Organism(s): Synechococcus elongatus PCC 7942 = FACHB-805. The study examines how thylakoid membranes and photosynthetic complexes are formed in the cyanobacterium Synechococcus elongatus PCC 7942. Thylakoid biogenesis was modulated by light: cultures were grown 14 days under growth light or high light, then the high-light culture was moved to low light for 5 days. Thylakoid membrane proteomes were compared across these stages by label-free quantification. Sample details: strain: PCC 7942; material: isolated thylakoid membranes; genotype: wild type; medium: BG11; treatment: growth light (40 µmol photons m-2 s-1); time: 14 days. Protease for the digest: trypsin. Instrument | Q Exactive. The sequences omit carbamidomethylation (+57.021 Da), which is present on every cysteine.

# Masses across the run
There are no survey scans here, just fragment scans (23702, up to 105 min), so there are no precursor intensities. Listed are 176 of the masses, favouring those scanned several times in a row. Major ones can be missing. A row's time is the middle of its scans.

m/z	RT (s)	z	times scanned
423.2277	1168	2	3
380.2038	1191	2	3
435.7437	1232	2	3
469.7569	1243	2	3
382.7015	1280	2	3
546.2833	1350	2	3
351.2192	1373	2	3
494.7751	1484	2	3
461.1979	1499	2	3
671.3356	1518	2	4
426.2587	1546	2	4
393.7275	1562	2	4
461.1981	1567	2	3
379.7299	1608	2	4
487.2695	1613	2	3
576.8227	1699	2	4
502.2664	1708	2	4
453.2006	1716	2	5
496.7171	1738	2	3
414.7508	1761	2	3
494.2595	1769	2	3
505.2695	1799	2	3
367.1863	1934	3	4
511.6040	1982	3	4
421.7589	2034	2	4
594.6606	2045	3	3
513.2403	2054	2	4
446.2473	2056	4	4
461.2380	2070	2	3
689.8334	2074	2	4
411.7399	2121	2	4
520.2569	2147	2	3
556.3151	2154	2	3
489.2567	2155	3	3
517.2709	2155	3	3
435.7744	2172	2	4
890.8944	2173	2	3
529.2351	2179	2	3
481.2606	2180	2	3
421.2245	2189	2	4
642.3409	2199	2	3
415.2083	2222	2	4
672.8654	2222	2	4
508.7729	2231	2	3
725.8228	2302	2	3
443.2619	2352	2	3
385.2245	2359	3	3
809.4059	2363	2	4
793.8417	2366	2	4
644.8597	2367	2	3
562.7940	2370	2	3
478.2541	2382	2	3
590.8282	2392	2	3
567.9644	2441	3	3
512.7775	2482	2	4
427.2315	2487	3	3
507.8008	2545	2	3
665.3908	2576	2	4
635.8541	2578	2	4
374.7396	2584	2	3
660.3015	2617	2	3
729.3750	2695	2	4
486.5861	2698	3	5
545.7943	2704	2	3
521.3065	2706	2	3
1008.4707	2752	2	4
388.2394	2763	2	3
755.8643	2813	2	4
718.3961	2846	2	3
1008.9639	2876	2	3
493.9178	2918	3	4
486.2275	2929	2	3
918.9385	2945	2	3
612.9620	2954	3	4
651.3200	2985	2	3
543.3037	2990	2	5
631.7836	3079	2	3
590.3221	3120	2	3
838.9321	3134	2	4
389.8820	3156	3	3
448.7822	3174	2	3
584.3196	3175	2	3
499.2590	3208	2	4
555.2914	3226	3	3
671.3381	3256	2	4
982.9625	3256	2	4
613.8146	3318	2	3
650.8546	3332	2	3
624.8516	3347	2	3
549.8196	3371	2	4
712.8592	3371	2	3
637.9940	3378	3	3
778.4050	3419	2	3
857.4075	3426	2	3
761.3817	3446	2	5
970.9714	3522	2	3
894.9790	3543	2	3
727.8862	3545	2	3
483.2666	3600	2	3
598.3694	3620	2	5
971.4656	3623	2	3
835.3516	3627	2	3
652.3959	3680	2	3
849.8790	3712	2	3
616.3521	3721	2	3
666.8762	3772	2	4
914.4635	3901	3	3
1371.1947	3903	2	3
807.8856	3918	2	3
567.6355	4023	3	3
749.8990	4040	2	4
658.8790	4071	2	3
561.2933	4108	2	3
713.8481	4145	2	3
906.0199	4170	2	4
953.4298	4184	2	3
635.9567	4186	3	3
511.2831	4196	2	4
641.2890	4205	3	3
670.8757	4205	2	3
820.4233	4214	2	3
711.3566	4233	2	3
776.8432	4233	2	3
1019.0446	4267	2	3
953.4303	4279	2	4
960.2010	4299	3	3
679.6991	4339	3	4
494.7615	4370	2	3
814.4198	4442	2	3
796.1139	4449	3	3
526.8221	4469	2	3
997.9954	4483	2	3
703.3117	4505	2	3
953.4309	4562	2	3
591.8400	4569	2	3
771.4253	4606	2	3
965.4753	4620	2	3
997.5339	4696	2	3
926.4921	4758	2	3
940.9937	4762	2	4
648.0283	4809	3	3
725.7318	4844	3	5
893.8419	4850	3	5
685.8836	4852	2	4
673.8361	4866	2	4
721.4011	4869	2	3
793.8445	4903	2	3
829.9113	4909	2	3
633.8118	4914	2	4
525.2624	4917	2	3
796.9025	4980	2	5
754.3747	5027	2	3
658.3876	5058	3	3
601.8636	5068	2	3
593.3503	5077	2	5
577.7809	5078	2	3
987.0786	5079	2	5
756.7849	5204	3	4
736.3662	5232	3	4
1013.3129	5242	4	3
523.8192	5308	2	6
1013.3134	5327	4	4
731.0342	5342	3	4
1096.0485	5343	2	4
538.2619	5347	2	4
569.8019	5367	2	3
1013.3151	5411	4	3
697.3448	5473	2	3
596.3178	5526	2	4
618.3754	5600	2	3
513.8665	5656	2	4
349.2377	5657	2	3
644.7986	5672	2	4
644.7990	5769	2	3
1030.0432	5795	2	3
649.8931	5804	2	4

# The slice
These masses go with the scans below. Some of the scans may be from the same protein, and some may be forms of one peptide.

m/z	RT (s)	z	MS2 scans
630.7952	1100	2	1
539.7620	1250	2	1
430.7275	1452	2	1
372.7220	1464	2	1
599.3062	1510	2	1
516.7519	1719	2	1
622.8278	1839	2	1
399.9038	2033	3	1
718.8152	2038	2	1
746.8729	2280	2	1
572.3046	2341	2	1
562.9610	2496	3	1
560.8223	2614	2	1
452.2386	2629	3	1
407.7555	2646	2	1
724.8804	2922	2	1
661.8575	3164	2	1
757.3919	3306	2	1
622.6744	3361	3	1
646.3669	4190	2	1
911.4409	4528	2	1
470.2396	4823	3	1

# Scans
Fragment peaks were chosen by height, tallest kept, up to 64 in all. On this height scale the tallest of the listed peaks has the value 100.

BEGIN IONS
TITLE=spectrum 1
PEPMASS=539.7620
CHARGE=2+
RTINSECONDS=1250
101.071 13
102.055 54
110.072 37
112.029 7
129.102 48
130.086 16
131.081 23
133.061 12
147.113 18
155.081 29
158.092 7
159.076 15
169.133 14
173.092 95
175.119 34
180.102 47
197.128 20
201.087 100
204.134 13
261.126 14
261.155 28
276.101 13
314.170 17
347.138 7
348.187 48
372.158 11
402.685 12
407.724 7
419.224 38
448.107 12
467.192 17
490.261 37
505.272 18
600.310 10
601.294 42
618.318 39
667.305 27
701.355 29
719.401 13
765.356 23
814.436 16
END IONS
Fragment assignments:
- 201.087: b2
- 173.092: a2
- 102.055: immonium E
- 129.102: y1-H2O
- 348.187: y4
- 601.294: y7-NH3
- 618.318: y7
- 419.224: y5
- 490.261: y6
- 701.355: y8-CH4SO
- 261.155: y3
- 765.356: y8
- 131.081: internal-AS-CO
- 147.113: y1
- 314.170: b3
- 814.436: y9-CH4SO
- 130.086: y1-NH3
- 159.076: internal-AS
- 261.126: internal-LM[Oxidation]
- 204.134: y2
- 101.071: immonium Q
- 276.101: internal-M[Oxidation]Q
- 600.310: y7-H2O
- 347.138: internal-M[Oxidation]QA
Best candidate: AELM[Oxidation]QAASGGK
Certainty: firm, 99%
Not ruled out: -

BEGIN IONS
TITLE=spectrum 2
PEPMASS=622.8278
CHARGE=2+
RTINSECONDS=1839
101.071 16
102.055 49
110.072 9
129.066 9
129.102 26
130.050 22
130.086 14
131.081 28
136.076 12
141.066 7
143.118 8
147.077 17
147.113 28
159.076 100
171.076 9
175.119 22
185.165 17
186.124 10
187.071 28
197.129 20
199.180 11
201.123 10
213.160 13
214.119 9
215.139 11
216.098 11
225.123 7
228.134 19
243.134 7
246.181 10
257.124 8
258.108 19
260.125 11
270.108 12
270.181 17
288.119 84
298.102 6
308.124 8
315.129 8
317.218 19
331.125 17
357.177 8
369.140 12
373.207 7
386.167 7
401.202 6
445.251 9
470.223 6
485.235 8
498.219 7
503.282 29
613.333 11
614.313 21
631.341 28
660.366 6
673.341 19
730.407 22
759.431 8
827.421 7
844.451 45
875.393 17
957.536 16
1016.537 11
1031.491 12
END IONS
Fragment assignments:
- 159.076: b2
- 288.119: b3
- 102.055: immonium E
- 844.451: y8
- 503.282: y5
- 147.113: y1
- 187.071: internal-GE
- 131.081: a2
- 631.341: y6
- 129.102: y1-H2O
- 730.407: y7
- 614.313: b6
- 258.108: internal-GEA
- 228.134: internal-IN
- 317.218: y3
- 101.071: immonium Q
- 957.536: y9
- 130.086: y1-NH3
- 270.108: b3-H2O
- 215.139: internal-EI-CO
- 613.333: y6-H2O
- 260.125: a3
- 246.181: y2
- 186.124: internal-NV-CO
- 214.119: internal-NV
- 315.129: internal-QGE
- 357.177: internal-EIN
- 243.134: internal-EI
- 498.219: b5-NH3
- 827.421: y8-NH3
- 225.123: internal-EI-H2O
- 373.207: a4
- 386.167: internal-QGEA
- 141.066: b2-H2O
- 401.202: b4
Best candidate: TGEINVQGEAVK
Certainty: firm, 99%
Not ruled out: -

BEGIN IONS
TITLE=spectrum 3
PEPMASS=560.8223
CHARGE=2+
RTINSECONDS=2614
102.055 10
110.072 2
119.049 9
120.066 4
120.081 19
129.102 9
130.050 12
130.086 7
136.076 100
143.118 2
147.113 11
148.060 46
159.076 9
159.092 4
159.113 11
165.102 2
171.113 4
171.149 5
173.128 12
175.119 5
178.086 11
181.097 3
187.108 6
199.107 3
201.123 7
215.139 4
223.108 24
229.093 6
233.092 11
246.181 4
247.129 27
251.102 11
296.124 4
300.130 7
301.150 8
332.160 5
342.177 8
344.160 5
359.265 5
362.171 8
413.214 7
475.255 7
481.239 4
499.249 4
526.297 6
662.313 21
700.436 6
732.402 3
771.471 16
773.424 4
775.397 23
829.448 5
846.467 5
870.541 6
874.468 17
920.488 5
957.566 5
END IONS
Fragment assignments:
- 136.076: immonium Y
- 223.108: a2
- 771.471: y7
- 233.092: b2-H2O
- 147.113: y1
- 251.102: b2
- 129.102: y1-H2O
- 342.177: internal-NNL
- 413.214: internal-ANNL
- 300.130: internal-ANN
- 130.086: y1-NH3
- 870.541: y8
- 700.436: y6
- 359.265: y3
- 332.160: b3-H2O
- 957.566: y9
- 246.181: y2
Best candidate: YSVANNLLVK
Certainty: firm, 98%
Not ruled out: -

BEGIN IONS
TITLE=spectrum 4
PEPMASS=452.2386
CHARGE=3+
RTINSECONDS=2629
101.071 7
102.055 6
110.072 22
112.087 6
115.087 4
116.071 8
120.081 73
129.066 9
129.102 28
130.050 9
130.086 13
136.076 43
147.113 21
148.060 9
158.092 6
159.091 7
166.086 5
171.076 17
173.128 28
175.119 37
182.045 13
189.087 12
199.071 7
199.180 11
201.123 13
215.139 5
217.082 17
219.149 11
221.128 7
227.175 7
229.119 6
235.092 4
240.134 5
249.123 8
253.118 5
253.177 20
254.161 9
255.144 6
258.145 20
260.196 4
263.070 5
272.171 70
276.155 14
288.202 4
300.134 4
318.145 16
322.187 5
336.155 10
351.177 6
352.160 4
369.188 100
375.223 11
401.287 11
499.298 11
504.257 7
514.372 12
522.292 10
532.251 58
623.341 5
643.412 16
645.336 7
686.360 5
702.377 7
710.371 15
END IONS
Fragment assignments:
- 369.188: b3
- 120.081: immonium F
- 532.251: b4
- 136.076: immonium Y
- 173.128: internal-IS-CO
- 129.102: y1-H2O
- 147.113: y1
- 258.145: y2-H2O
- 171.076: internal-ST-H2O
- 318.145: internal-STF-H2O
- 710.371: y6
- 276.155: y2
- 130.086: y1-NH3
- 201.123: internal-IS
- 189.087: internal-ST
- 375.223: y3
- 522.292: y4
- 336.155: internal-STF
- 254.161: b2
- 249.123: internal-TF
- 645.336: b5
- 221.128: internal-TF-CO
- 504.257: a4
- 112.087: immonium R-NH3
- 229.119: internal-VE
- 102.055: immonium E
- 351.177: b3-H2O
- 623.341: y5
- 352.160: b3-NH3
Best candidate: RPDYISTFVEK
Certainty: firm, 99%
Not ruled out: -

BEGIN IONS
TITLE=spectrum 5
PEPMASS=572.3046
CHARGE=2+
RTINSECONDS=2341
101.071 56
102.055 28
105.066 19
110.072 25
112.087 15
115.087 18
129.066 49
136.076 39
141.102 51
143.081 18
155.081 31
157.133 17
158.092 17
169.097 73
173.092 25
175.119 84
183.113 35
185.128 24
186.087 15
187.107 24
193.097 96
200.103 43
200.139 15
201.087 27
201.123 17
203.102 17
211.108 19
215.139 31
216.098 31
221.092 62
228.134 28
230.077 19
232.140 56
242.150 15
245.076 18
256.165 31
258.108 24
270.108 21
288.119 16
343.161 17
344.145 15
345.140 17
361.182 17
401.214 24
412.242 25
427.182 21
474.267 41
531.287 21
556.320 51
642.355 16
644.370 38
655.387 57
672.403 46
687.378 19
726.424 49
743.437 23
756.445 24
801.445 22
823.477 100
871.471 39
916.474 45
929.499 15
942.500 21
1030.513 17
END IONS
Fragment assignments:
- 175.119: y1
- 232.140: y2
- 672.403: y6
- 916.474: y8
- 474.267: y4
- 228.134: b2
- 102.055: immonium E
- 801.445: y7
- 211.108: b2-NH3
- 361.182: y3
- 343.161: b3
- 1030.513: y9
- 158.092: y1-NH3
- 344.145: internal-DEV
- 200.139: a2
- 112.087: immonium R-NH3
Best candidate: LNDEVVLEGR
Certainty: firm, 99%
Not ruled out: -

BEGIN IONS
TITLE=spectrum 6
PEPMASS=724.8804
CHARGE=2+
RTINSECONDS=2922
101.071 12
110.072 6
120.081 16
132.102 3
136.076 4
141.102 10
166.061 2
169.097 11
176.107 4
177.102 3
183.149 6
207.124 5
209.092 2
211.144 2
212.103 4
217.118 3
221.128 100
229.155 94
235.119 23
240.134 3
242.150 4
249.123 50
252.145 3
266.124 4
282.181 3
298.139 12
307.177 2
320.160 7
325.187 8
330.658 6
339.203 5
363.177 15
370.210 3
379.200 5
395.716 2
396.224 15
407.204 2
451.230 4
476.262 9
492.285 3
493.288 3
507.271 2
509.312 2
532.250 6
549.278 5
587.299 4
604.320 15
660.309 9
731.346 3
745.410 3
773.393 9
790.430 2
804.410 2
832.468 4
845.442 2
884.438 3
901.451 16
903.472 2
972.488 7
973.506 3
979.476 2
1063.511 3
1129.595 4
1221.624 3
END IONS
Fragment assignments:
- 221.128: a2
- 229.155: y2
- 249.123: b2
- 235.119: internal-PH
- 120.081: immonium F
- 604.320: internal-PHQLQ
- 363.177: internal-PHQ
- 101.071: immonium Q
- 298.139: internal-PAE
- 169.097: internal-AP
- 141.102: internal-AP-CO
- 476.262: internal-PHQL
- 660.309: internal-PAEPHQ
- 320.160: b3
- 110.072: immonium H
- 532.250: internal-PAEPH
- 207.124: internal-PH-CO
- 339.203: y3-H2O
- 832.468: y7
- 1129.595: y10
- 266.124: internal-HQ
- 242.150: internal-QL
- 132.102: y1
- 370.210: internal-QLQ
- 240.134: internal-APA
- 507.271: internal-HQLQ
- 211.144: y2-H2O
Best candidate: TFAPAEPHQLQPL
Certainty: firm, 99%
Not ruled out: -

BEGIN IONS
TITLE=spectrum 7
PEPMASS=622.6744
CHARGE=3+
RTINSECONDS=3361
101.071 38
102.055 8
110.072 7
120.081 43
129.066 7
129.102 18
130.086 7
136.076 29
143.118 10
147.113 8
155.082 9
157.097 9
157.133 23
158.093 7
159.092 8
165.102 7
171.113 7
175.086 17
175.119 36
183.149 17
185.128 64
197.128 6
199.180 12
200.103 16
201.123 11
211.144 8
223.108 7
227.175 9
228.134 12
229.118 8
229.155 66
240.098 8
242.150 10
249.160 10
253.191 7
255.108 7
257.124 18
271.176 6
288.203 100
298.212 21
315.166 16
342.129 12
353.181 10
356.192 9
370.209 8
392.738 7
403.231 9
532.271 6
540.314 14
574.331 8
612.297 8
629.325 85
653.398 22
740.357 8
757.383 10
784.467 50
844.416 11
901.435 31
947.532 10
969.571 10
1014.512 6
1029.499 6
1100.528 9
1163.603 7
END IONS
Fragment assignments:
- 288.203: y2
- 629.325: y5
- 185.128: b2
- 101.071: immonium Q
- 175.119: y1
- 901.435: y8
- 157.133: a2
- 653.398: b6
- 257.124: internal-QQ
- 315.166: y5++
- 200.103: internal-AQ
- 540.314: b5
- 342.129: internal-PED
- 199.180: internal-LL-CO
- 228.134: internal-VQ
- 844.416: y7
- 201.123: internal-DL-CO
- 143.118: internal-AV-CO
- 242.150: internal-QL
- 757.383: y6
- 1100.528: y10
- 356.192: internal-VQQ
- 403.231: y3
- 227.175: internal-LL
- 740.357: y6-NH3
- 102.055: immonium E
- 229.118: internal-DL
- 612.297: y5-NH3
- 370.209: internal-QQL
- 171.113: internal-AV
- 158.093: y1-NH3
- 1029.499: y9
- 271.176: y2-NH3
- 532.271: y4
Best candidate: IAVQQLLAQGSQPEDLR
Certainty: firm, 99%
Not ruled out: -
Likely co-fragmented peptide: IALYPLSAGAIR, charge 2, m/z 622.87; its peaks: b3 298.212, y6 574.331, y8 784.467, y9 947.532

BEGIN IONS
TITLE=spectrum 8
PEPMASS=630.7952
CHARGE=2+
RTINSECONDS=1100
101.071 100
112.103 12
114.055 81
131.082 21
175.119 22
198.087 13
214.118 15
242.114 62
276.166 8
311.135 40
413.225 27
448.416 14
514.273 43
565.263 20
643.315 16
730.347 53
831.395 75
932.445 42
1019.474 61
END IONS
Fragment assignments:
- 101.071: immonium Q
- 114.055: b1
- 831.395: y7
- 242.114: b2
- 1019.474: y9
- 730.347: y6
- 514.273: y4
- 932.445: y8
- 311.135: b3-H2O
- 413.225: y3
- 175.119: y1
- 565.263: y10-H2O++
- 643.315: y5
- 214.118: a2
- 276.166: y2
Best candidate: [Acetyl]-AQSTTSETHTR
Certainty: firm, 99%
Not ruled out: -

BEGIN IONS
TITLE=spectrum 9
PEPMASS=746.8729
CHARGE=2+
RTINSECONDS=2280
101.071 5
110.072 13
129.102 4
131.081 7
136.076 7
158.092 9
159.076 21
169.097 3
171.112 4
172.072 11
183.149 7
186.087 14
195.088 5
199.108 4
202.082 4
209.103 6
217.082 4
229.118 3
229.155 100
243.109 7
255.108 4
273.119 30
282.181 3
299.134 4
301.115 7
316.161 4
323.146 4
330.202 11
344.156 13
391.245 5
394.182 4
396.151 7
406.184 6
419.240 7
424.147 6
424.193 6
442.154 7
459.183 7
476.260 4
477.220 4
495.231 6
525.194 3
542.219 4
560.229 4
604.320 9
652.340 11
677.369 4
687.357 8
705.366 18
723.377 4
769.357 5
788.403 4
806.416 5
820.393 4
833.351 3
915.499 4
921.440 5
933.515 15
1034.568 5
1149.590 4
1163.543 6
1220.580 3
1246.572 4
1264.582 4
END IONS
Fragment assignments:
- 229.155: y2
- 273.119: b3
- 159.076: b2
- 705.366: y7-H2O
- 933.515: y9
- 186.087: internal-NA
- 110.072: immonium H
- 344.156: b4
- 652.340: y6
- 172.072: internal-GN
- 330.202: y3
- 158.092: internal-NA-CO
- 604.320: internal-PIAHGQ
- 131.081: a2
- 243.109: internal-GNA
- 301.115: internal-NAD
- 442.154: b5-NH3
- 419.240: internal-PIAH
- 459.183: b5
- 209.103: internal-AH
- 1163.543: b12
- 424.193: internal-HGQT
- 195.088: internal-HG
- 101.071: immonium Q
- 1034.568: y10
- 1149.590: y11
- 199.108: internal-TP
- 255.108: b3-H2O
- 723.377: y7
- 316.161: a4
- 394.182: internal-AHGQ
- 171.112: internal-TP-CO
- 323.146: internal-HGQ
- 915.499: y9-H2O
- 217.082: internal-DT
- 1264.582: b13
- 542.219: b6-H2O
- 476.260: internal-PIAHG
- 1246.572: b13-H2O
- 560.229: b6
- 282.181: internal-PIA
Best candidate: TGNADTPIAHGQTPL
Certainty: firm, 99%
Not ruled out: -

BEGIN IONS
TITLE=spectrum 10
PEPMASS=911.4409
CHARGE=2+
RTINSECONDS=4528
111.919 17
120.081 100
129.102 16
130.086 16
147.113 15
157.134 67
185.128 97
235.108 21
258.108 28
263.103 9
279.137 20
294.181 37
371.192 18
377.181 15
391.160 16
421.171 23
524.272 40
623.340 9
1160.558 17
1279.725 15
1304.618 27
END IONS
Fragment assignments:
- 120.081: immonium F
- 185.128: b2
- 157.134: a2
- 524.272: y4
- 294.181: y2
- 258.108: internal-AAD
- 1304.618: y11
- 421.171: internal-GSFE
- 235.108: internal-SF
- 371.192: b4
- 1160.558: y9
- 129.102: y1-H2O
- 391.160: internal-FEN
- 130.086: y1-NH3
- 147.113: y1
- 623.340: y5
- 263.103: internal-DF
Best candidate: IAADFGSFENFVTEFK
Certainty: firm, 99%
Not ruled out: -

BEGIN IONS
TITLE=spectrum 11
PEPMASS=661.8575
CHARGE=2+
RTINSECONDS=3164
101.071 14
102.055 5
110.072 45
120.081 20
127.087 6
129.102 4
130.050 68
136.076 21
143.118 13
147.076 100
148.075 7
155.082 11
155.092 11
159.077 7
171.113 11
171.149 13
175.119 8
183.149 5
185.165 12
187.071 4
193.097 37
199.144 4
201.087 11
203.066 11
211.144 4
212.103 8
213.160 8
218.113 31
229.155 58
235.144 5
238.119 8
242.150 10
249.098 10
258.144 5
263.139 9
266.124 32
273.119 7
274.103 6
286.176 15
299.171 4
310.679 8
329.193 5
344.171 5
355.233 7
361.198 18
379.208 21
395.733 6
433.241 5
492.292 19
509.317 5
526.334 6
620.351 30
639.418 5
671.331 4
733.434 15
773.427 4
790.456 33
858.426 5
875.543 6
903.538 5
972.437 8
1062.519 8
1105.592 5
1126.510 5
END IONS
Fragment assignments:
- 147.076: y1
- 130.050: y1-NH3
- 110.072: immonium H
- 790.456: b7
- 266.124: b2
- 218.113: y2
- 620.351: b5
- 379.208: b3
- 492.292: b4
- 361.198: b3-H2O
- 733.434: b6
- 101.071: immonium Q
- 143.118: internal-LG-CO
- 203.066: internal-SD
- 201.087: y2-NH3
- 171.113: internal-LG
- 249.098: b2-NH3
- 242.150: internal-QL
- 355.233: internal-QLL
- 159.077: internal-DA-CO
- 395.733: b7++
- 274.103: internal-SDA
- 875.543: a8
- 258.144: internal-GLS
- 1105.592: b10
- 903.538: b8
- 187.071: internal-DA
- 773.427: b7-NH3
- 299.171: internal-QLG
Best candidate: HQLLQLGLSDAQ
Certainty: firm, 99%
Not ruled out: -

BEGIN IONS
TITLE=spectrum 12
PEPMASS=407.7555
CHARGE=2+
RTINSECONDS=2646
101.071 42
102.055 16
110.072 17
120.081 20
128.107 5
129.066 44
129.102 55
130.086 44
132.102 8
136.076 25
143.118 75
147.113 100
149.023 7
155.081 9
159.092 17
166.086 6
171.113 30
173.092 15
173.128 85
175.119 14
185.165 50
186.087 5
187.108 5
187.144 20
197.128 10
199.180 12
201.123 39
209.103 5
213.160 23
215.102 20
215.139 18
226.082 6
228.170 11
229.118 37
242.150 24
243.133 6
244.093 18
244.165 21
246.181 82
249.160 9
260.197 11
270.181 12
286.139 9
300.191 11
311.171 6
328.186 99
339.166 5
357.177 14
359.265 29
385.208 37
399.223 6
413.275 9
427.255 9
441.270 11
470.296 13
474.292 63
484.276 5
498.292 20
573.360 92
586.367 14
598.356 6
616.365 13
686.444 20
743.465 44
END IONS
Fragment assignments:
- 147.113: y1
- 328.186: internal-LVD
- 573.360: y5
- 246.181: y2
- 474.292: y4
- 129.102: y1-H2O
- 743.465: y7
- 130.086: y1-NH3
- 129.066: b2
- 101.071: a2
- 385.208: internal-GLVD
- 359.265: y3
- 242.150: b3
- 686.444: y6
- 270.181: internal-GLV
- 228.170: y2-H2O
- 441.270: internal-LVDI
- 427.255: internal-VDIV
Best candidate: AGLVDIVK
Certainty: firm, 99%
Not ruled out: -

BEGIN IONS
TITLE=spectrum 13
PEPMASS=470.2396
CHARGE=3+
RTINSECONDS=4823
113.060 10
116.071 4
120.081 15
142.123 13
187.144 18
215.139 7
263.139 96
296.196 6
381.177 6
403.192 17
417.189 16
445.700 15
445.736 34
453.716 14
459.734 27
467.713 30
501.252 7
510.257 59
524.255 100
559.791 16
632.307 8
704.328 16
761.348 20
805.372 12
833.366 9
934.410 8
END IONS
Fragment assignments: nothing assigned
Best candidate: unassigned

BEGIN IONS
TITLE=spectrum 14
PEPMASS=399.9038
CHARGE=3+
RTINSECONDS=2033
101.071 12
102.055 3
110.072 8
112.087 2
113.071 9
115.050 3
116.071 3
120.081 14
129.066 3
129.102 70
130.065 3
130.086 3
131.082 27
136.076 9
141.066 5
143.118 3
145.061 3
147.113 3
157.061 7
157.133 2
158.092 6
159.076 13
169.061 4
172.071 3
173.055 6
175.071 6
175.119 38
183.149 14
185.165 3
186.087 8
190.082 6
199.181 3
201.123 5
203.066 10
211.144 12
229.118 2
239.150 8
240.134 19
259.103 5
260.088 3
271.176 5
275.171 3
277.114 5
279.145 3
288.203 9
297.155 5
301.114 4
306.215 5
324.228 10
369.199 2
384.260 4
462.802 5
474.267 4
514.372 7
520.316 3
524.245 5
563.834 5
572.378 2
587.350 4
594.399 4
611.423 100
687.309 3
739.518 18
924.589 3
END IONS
Fragment assignments:
- 611.423: y5
- 175.119: y1
- 131.082: a2
- 739.518: y6
- 183.149: internal-PI-CO
- 159.076: b2
- 101.071: immonium Q
- 211.144: internal-PI
- 324.228: internal-PIL
- 203.066: internal-SD
- 288.203: y2
- 186.087: internal-GQ
- 514.372: y4
- 173.055: internal-DG
- 158.092: y1-NH3
- 175.071: internal-SD-CO
- 306.215: y5++
- 141.066: b2-H2O
- 271.176: y2-NH3
- 462.802: y8++
- 563.834: y10++
- 301.114: internal-DGQ
- 594.399: y5-NH3
- 384.260: y3-NH3
- 520.316: y9++
- 260.088: internal-SDG
- 145.061: internal-DG-CO
- 112.087: immonium R-NH3
Best candidate: ASDGQKPILLR
Certainty: firm, 99%
Not ruled out: -

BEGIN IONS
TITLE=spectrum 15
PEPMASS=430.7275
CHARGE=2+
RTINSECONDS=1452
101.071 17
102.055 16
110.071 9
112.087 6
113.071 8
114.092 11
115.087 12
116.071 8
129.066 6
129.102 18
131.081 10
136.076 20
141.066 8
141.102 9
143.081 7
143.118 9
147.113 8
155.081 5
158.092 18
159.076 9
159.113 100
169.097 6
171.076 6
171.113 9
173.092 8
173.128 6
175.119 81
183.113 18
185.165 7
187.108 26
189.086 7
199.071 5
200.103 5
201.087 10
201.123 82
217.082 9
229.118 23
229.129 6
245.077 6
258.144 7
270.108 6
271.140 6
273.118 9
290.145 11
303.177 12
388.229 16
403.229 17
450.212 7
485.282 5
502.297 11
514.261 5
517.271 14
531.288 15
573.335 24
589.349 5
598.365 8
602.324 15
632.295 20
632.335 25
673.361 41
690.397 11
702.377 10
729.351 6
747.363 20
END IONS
Fragment assignments:
- 175.119: y1
- 573.335: y5
- 158.092: y1-NH3
- 403.229: y3
- 102.055: immonium E
- 290.145: y2
- 502.297: y4
- 131.081: a2
- 702.377: y6
- 273.118: y2-NH3
- 159.076: b2
- 141.066: b2-H2O
- 270.108: b3-H2O
- 112.087: immonium R-NH3
Best candidate: ASEAVLDR
Certainty: firm, 99%
Not ruled out: -

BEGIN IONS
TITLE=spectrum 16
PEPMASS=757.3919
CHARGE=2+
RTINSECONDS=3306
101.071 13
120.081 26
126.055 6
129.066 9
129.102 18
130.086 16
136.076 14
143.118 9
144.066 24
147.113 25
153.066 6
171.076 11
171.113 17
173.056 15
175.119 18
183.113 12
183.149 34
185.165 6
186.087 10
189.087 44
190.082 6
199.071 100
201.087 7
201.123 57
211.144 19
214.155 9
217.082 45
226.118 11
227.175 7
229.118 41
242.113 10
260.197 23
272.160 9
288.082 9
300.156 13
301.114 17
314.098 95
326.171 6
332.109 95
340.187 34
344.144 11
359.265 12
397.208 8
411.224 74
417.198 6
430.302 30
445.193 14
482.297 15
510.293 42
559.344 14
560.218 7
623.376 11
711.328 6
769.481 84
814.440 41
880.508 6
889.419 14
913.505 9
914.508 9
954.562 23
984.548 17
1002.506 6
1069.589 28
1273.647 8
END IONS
Fragment assignments:
- 199.071: b2-H2O
- 314.098: b3-H2O
- 332.109: b3
- 769.481: y7
- 411.224: internal-PIEA
- 201.123: internal-DL-CO
- 217.082: b2
- 189.087: a2
- 510.293: internal-PIEAV
- 229.118: internal-DL
- 183.149: internal-PI-CO
- 340.187: internal-PIE
- 430.302: y4
- 1069.589: y10
- 147.113: y1
- 260.197: y2
- 954.562: y9
- 211.144: internal-PI
- 129.102: y1-H2O
- 301.114: internal-DGQ
- 171.113: internal-AV
- 130.086: y1-NH3
- 173.056: internal-DG
- 559.344: y5
- 445.193: b4
- 300.156: internal-EAV
- 101.071: immonium Q
- 359.265: y3
- 344.144: internal-DLD
- 226.118: internal-QP
- 623.376: internal-PIEAVI
- 186.087: internal-GQ
- 143.118: internal-AV-CO
- 201.087: internal-EA
- 560.218: b5
- 417.198: a4
- 880.508: y8-NH3
Best candidate: DTDLDGQPIEAVIK
Certainty: firm, 99%
Not ruled out: -

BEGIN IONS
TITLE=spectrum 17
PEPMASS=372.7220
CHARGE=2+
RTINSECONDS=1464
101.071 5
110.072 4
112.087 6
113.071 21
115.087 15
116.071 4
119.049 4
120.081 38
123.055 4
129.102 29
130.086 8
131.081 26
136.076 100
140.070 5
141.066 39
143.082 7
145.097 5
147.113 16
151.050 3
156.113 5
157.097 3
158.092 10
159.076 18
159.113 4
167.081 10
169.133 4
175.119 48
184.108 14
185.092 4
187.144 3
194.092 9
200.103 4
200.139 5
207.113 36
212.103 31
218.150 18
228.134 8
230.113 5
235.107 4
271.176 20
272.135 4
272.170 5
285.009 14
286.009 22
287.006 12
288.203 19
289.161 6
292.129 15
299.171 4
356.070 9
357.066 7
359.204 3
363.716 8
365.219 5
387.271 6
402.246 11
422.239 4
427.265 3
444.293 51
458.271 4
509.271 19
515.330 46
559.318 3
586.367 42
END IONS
Fragment assignments:
- 444.293: y4
- 175.119: y1
- 515.330: y5
- 586.367: y6
- 141.066: b2-H2O
- 212.103: b3-H2O
- 129.102: internal-GV-CO
- 131.081: a2
- 271.176: y2-NH3
- 288.203: y2
- 159.076: b2
- 115.087: internal-AA-CO
- 158.092: y1-NH3
- 363.716: prec-H2O++
- 228.134: internal-AGV
- 143.082: internal-AA
- 387.271: y3
- 112.087: immonium R-NH3
- 230.113: b3
- 200.103: internal-AAG
- 299.171: internal-AAGV
- 427.265: y4-NH3
- 157.097: internal-GV
Best candidate: GTAAGVLR
Certainty: good, 95%
Not ruled out: -

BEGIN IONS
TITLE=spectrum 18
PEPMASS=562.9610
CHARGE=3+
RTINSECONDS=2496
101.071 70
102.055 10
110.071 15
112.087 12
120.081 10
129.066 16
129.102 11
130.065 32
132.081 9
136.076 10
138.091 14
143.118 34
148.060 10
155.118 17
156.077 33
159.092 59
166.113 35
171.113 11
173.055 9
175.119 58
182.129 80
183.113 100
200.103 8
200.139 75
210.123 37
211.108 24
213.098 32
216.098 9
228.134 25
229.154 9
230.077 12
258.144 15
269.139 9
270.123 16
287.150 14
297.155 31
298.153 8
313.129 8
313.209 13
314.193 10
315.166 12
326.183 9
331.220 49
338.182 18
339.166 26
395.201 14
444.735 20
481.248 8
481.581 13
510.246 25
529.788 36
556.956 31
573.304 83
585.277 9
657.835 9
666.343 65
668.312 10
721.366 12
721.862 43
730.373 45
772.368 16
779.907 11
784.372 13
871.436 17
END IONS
Fragment assignments:
- 573.304: y11++
- 200.139: a2
- 101.071: a1
- 666.343: y12++
- 159.092: immonium W
- 175.119: y1
- 331.220: y2
- 730.373: y13++
- 721.862: y13-NH3++
- 210.123: b2-H2O
- 529.788: y10++
- 166.113: y2++
- 143.118: internal-GI-CO
- 297.155: internal-VSQ-H2O
- 556.956: prec-H2O+++
- 339.166: b3-NH3
- 228.134: b2
- 211.108: b2-NH3
- 444.735: y8++
- 338.182: b3-H2O
- 871.436: y8-NH3
- 772.368: y7-NH3
- 129.066: internal-AG
- 258.144: internal-SGI
- 395.201: y7++
- 313.209: y2-H2O
- 112.087: immonium R-NH3
- 315.166: internal-VSQ
- 721.366: y13-H2O++
- 171.113: internal-GI
- 779.907: y14++
- 668.312: b6-H2O
- 314.193: y2-NH3
- 657.835: y12-NH3++
- 216.098: internal-SQ
- 173.055: internal-GD
- 200.103: internal-QA
Best candidate: QVQWSGIVSQAGDRR
Certainty: firm, 99%
Not ruled out: -

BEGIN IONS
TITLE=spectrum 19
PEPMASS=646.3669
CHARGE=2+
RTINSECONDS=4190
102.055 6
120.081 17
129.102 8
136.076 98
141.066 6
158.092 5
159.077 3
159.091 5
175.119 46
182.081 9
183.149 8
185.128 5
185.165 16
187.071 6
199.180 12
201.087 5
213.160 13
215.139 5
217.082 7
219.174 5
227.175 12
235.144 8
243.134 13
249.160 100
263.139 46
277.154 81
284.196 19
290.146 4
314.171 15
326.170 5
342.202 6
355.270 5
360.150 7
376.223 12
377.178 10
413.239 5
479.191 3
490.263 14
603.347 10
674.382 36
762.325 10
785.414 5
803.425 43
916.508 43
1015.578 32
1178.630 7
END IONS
Fragment assignments:
- 249.160: a2
- 136.076: immonium Y
- 277.154: b2
- 263.139: internal-YV
- 175.119: y1
- 803.425: y7
- 916.508: y8
- 674.382: y6
- 1015.578: y9
- 185.165: internal-VL-CO
- 314.171: internal-LEA
- 490.263: y4
- 213.160: internal-VL
- 243.134: internal-LE
- 227.175: internal-IL
- 199.180: internal-IL-CO
- 376.223: b3
- 603.347: y5
- 377.178: y3
- 235.144: internal-YV-CO
- 360.150: y3-NH3
- 1178.630: y10
- 342.202: internal-VLE
- 102.055: immonium E
- 413.239: internal-VLEA
- 215.139: internal-LE-CO
- 785.414: y7-H2O
- 201.087: internal-EA
- 158.092: y1-NH3
- 185.128: internal-AI
- 290.146: y2
Best candidate: LYVLEAILSDR
Certainty: firm, 99%
Not ruled out: -

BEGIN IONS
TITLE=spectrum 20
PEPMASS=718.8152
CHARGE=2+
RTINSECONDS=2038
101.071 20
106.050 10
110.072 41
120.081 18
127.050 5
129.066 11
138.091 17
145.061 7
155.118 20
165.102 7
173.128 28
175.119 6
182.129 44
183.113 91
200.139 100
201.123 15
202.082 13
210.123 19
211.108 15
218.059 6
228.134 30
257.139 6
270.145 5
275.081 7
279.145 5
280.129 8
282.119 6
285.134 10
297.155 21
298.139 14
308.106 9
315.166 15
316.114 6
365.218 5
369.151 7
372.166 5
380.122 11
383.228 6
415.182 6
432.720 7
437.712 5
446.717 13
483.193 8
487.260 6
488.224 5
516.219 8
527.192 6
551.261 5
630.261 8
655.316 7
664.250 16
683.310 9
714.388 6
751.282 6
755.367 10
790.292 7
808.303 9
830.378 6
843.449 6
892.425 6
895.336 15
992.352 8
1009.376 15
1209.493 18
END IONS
Fragment assignments: nothing assigned
Best candidate: no reliable match

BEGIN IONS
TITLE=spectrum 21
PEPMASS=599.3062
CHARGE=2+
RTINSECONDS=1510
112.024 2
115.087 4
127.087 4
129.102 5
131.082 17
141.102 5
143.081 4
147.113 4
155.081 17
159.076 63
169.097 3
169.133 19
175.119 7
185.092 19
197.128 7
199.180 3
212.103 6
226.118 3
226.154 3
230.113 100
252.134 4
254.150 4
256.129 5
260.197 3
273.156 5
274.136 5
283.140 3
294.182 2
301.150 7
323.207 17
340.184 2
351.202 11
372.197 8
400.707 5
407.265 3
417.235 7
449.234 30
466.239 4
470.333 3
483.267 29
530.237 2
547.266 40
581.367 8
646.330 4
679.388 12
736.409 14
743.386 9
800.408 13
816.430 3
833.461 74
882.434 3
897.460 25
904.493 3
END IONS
Fragment assignments: nothing assigned
Best candidate: unidentified

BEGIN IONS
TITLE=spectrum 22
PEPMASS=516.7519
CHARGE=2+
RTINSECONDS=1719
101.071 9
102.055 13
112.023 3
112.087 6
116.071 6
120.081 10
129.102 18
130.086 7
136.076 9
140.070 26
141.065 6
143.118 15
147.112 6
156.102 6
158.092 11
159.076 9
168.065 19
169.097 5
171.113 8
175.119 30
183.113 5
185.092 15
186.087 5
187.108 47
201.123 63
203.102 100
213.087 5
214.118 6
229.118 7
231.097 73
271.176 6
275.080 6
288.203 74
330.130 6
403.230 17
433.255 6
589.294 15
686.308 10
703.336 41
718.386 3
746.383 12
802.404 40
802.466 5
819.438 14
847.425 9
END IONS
Fragment assignments:
- 203.102: a2
- 288.203: y2
- 231.097: b2
- 201.123: internal-EV-CO
- 703.336: y6
- 802.404: y7
- 175.119: y1
- 403.230: y3
- 589.294: y5
- 102.055: immonium E
- 158.092: y1-NH3
- 686.308: y6-NH3
- 229.118: internal-EV
- 271.176: y2-NH3
- 112.087: immonium R-NH3
- 214.118: internal-VN
- 186.087: internal-NA
- 213.087: b2-H2O
Best candidate: TEVNADDLR
Certainty: firm, 99%
Not ruled out: -

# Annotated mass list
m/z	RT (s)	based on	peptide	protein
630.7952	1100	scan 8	[Acetyl]-AQSTTSETHTR	fbp
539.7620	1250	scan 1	AELM[Oxidation]QAASGGK	Malonyl CoA-acyl carrier protein transacylase (Q31N83)
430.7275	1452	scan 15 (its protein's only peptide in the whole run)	ASEAVLDR	Secretion protein HlyD (Q31QT4) (rests on one peptide)
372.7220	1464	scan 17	GTAAGVLR	Purine nucleoside phosphorylase (Q31RE1)
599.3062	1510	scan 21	unknown	-
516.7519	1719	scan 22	TEVNADDLR	chlD
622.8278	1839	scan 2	TGEINVQGEAVK	fbp
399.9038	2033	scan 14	ASDGQKPILLR	fbp
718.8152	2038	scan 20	unknown	-
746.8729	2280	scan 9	TGNADTPIAHGQTPL	sodB
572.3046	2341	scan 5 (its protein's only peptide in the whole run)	LNDEVVLEGR	Single-stranded DNA-binding protein (Q31S58) (rests on one peptide)
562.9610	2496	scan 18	QVQWSGIVSQAGDRR	Purine nucleoside phosphorylase (Q31RE1)
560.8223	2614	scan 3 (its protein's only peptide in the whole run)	YSVANNLLVK	DUF1350 domain-containing protein (Q31PG7) (rests on one peptide)
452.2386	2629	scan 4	RPDYISTFVEK	sodB
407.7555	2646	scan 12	AGLVDIVK	Ca(2+)/H(+) antiporter (Q31SB4)
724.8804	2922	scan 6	TFAPAEPHQLQPL	Purine nucleoside phosphorylase (Q31RE1)
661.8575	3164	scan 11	HQLLQLGLSDAQ	Purine nucleoside phosphorylase (Q31RE1)
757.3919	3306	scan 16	DTDLDGQPIEAVIK	sodB
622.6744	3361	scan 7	IAVQQLLAQGSQPEDLR	Purine nucleoside phosphorylase (Q31RE1)
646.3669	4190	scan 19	LYVLEAILSDR	Malonyl CoA-acyl carrier protein transacylase (Q31N83)
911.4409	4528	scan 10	IAADFGSFENFVTEFK	sodB
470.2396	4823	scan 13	unknown	-

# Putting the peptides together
- Scans 1 and 19: 2 peptides of Malonyl CoA-acyl carrier protein transacylase (Synpcc7942_1456, Q31N83). These scans cover residues 64-74 and 115-125 of its 293 residues.
- Scans 2, 8 and 14: 3 peptides of Fructose-1,6-bisphosphatase class 1 (fbp, Q59943). These scans cover residues 2-12, 70-81 and 303-313 of its 344 residues.
- Scans 4, 9, 10 and 16: 4 peptides of Superoxide dismutase [Fe] (sodB, P18655). These scans cover residues 45-58, 102-117, 143-157 and 175-185 of its 201 residues.
- Scans 6, 7, 11, 17 and 18: 5 peptides of Purine nucleoside phosphorylase (Synpcc7942_0346, Q31RE1). These scans cover residues 35-47, 122-146, 209-220 and 245-259 of its 259 residues.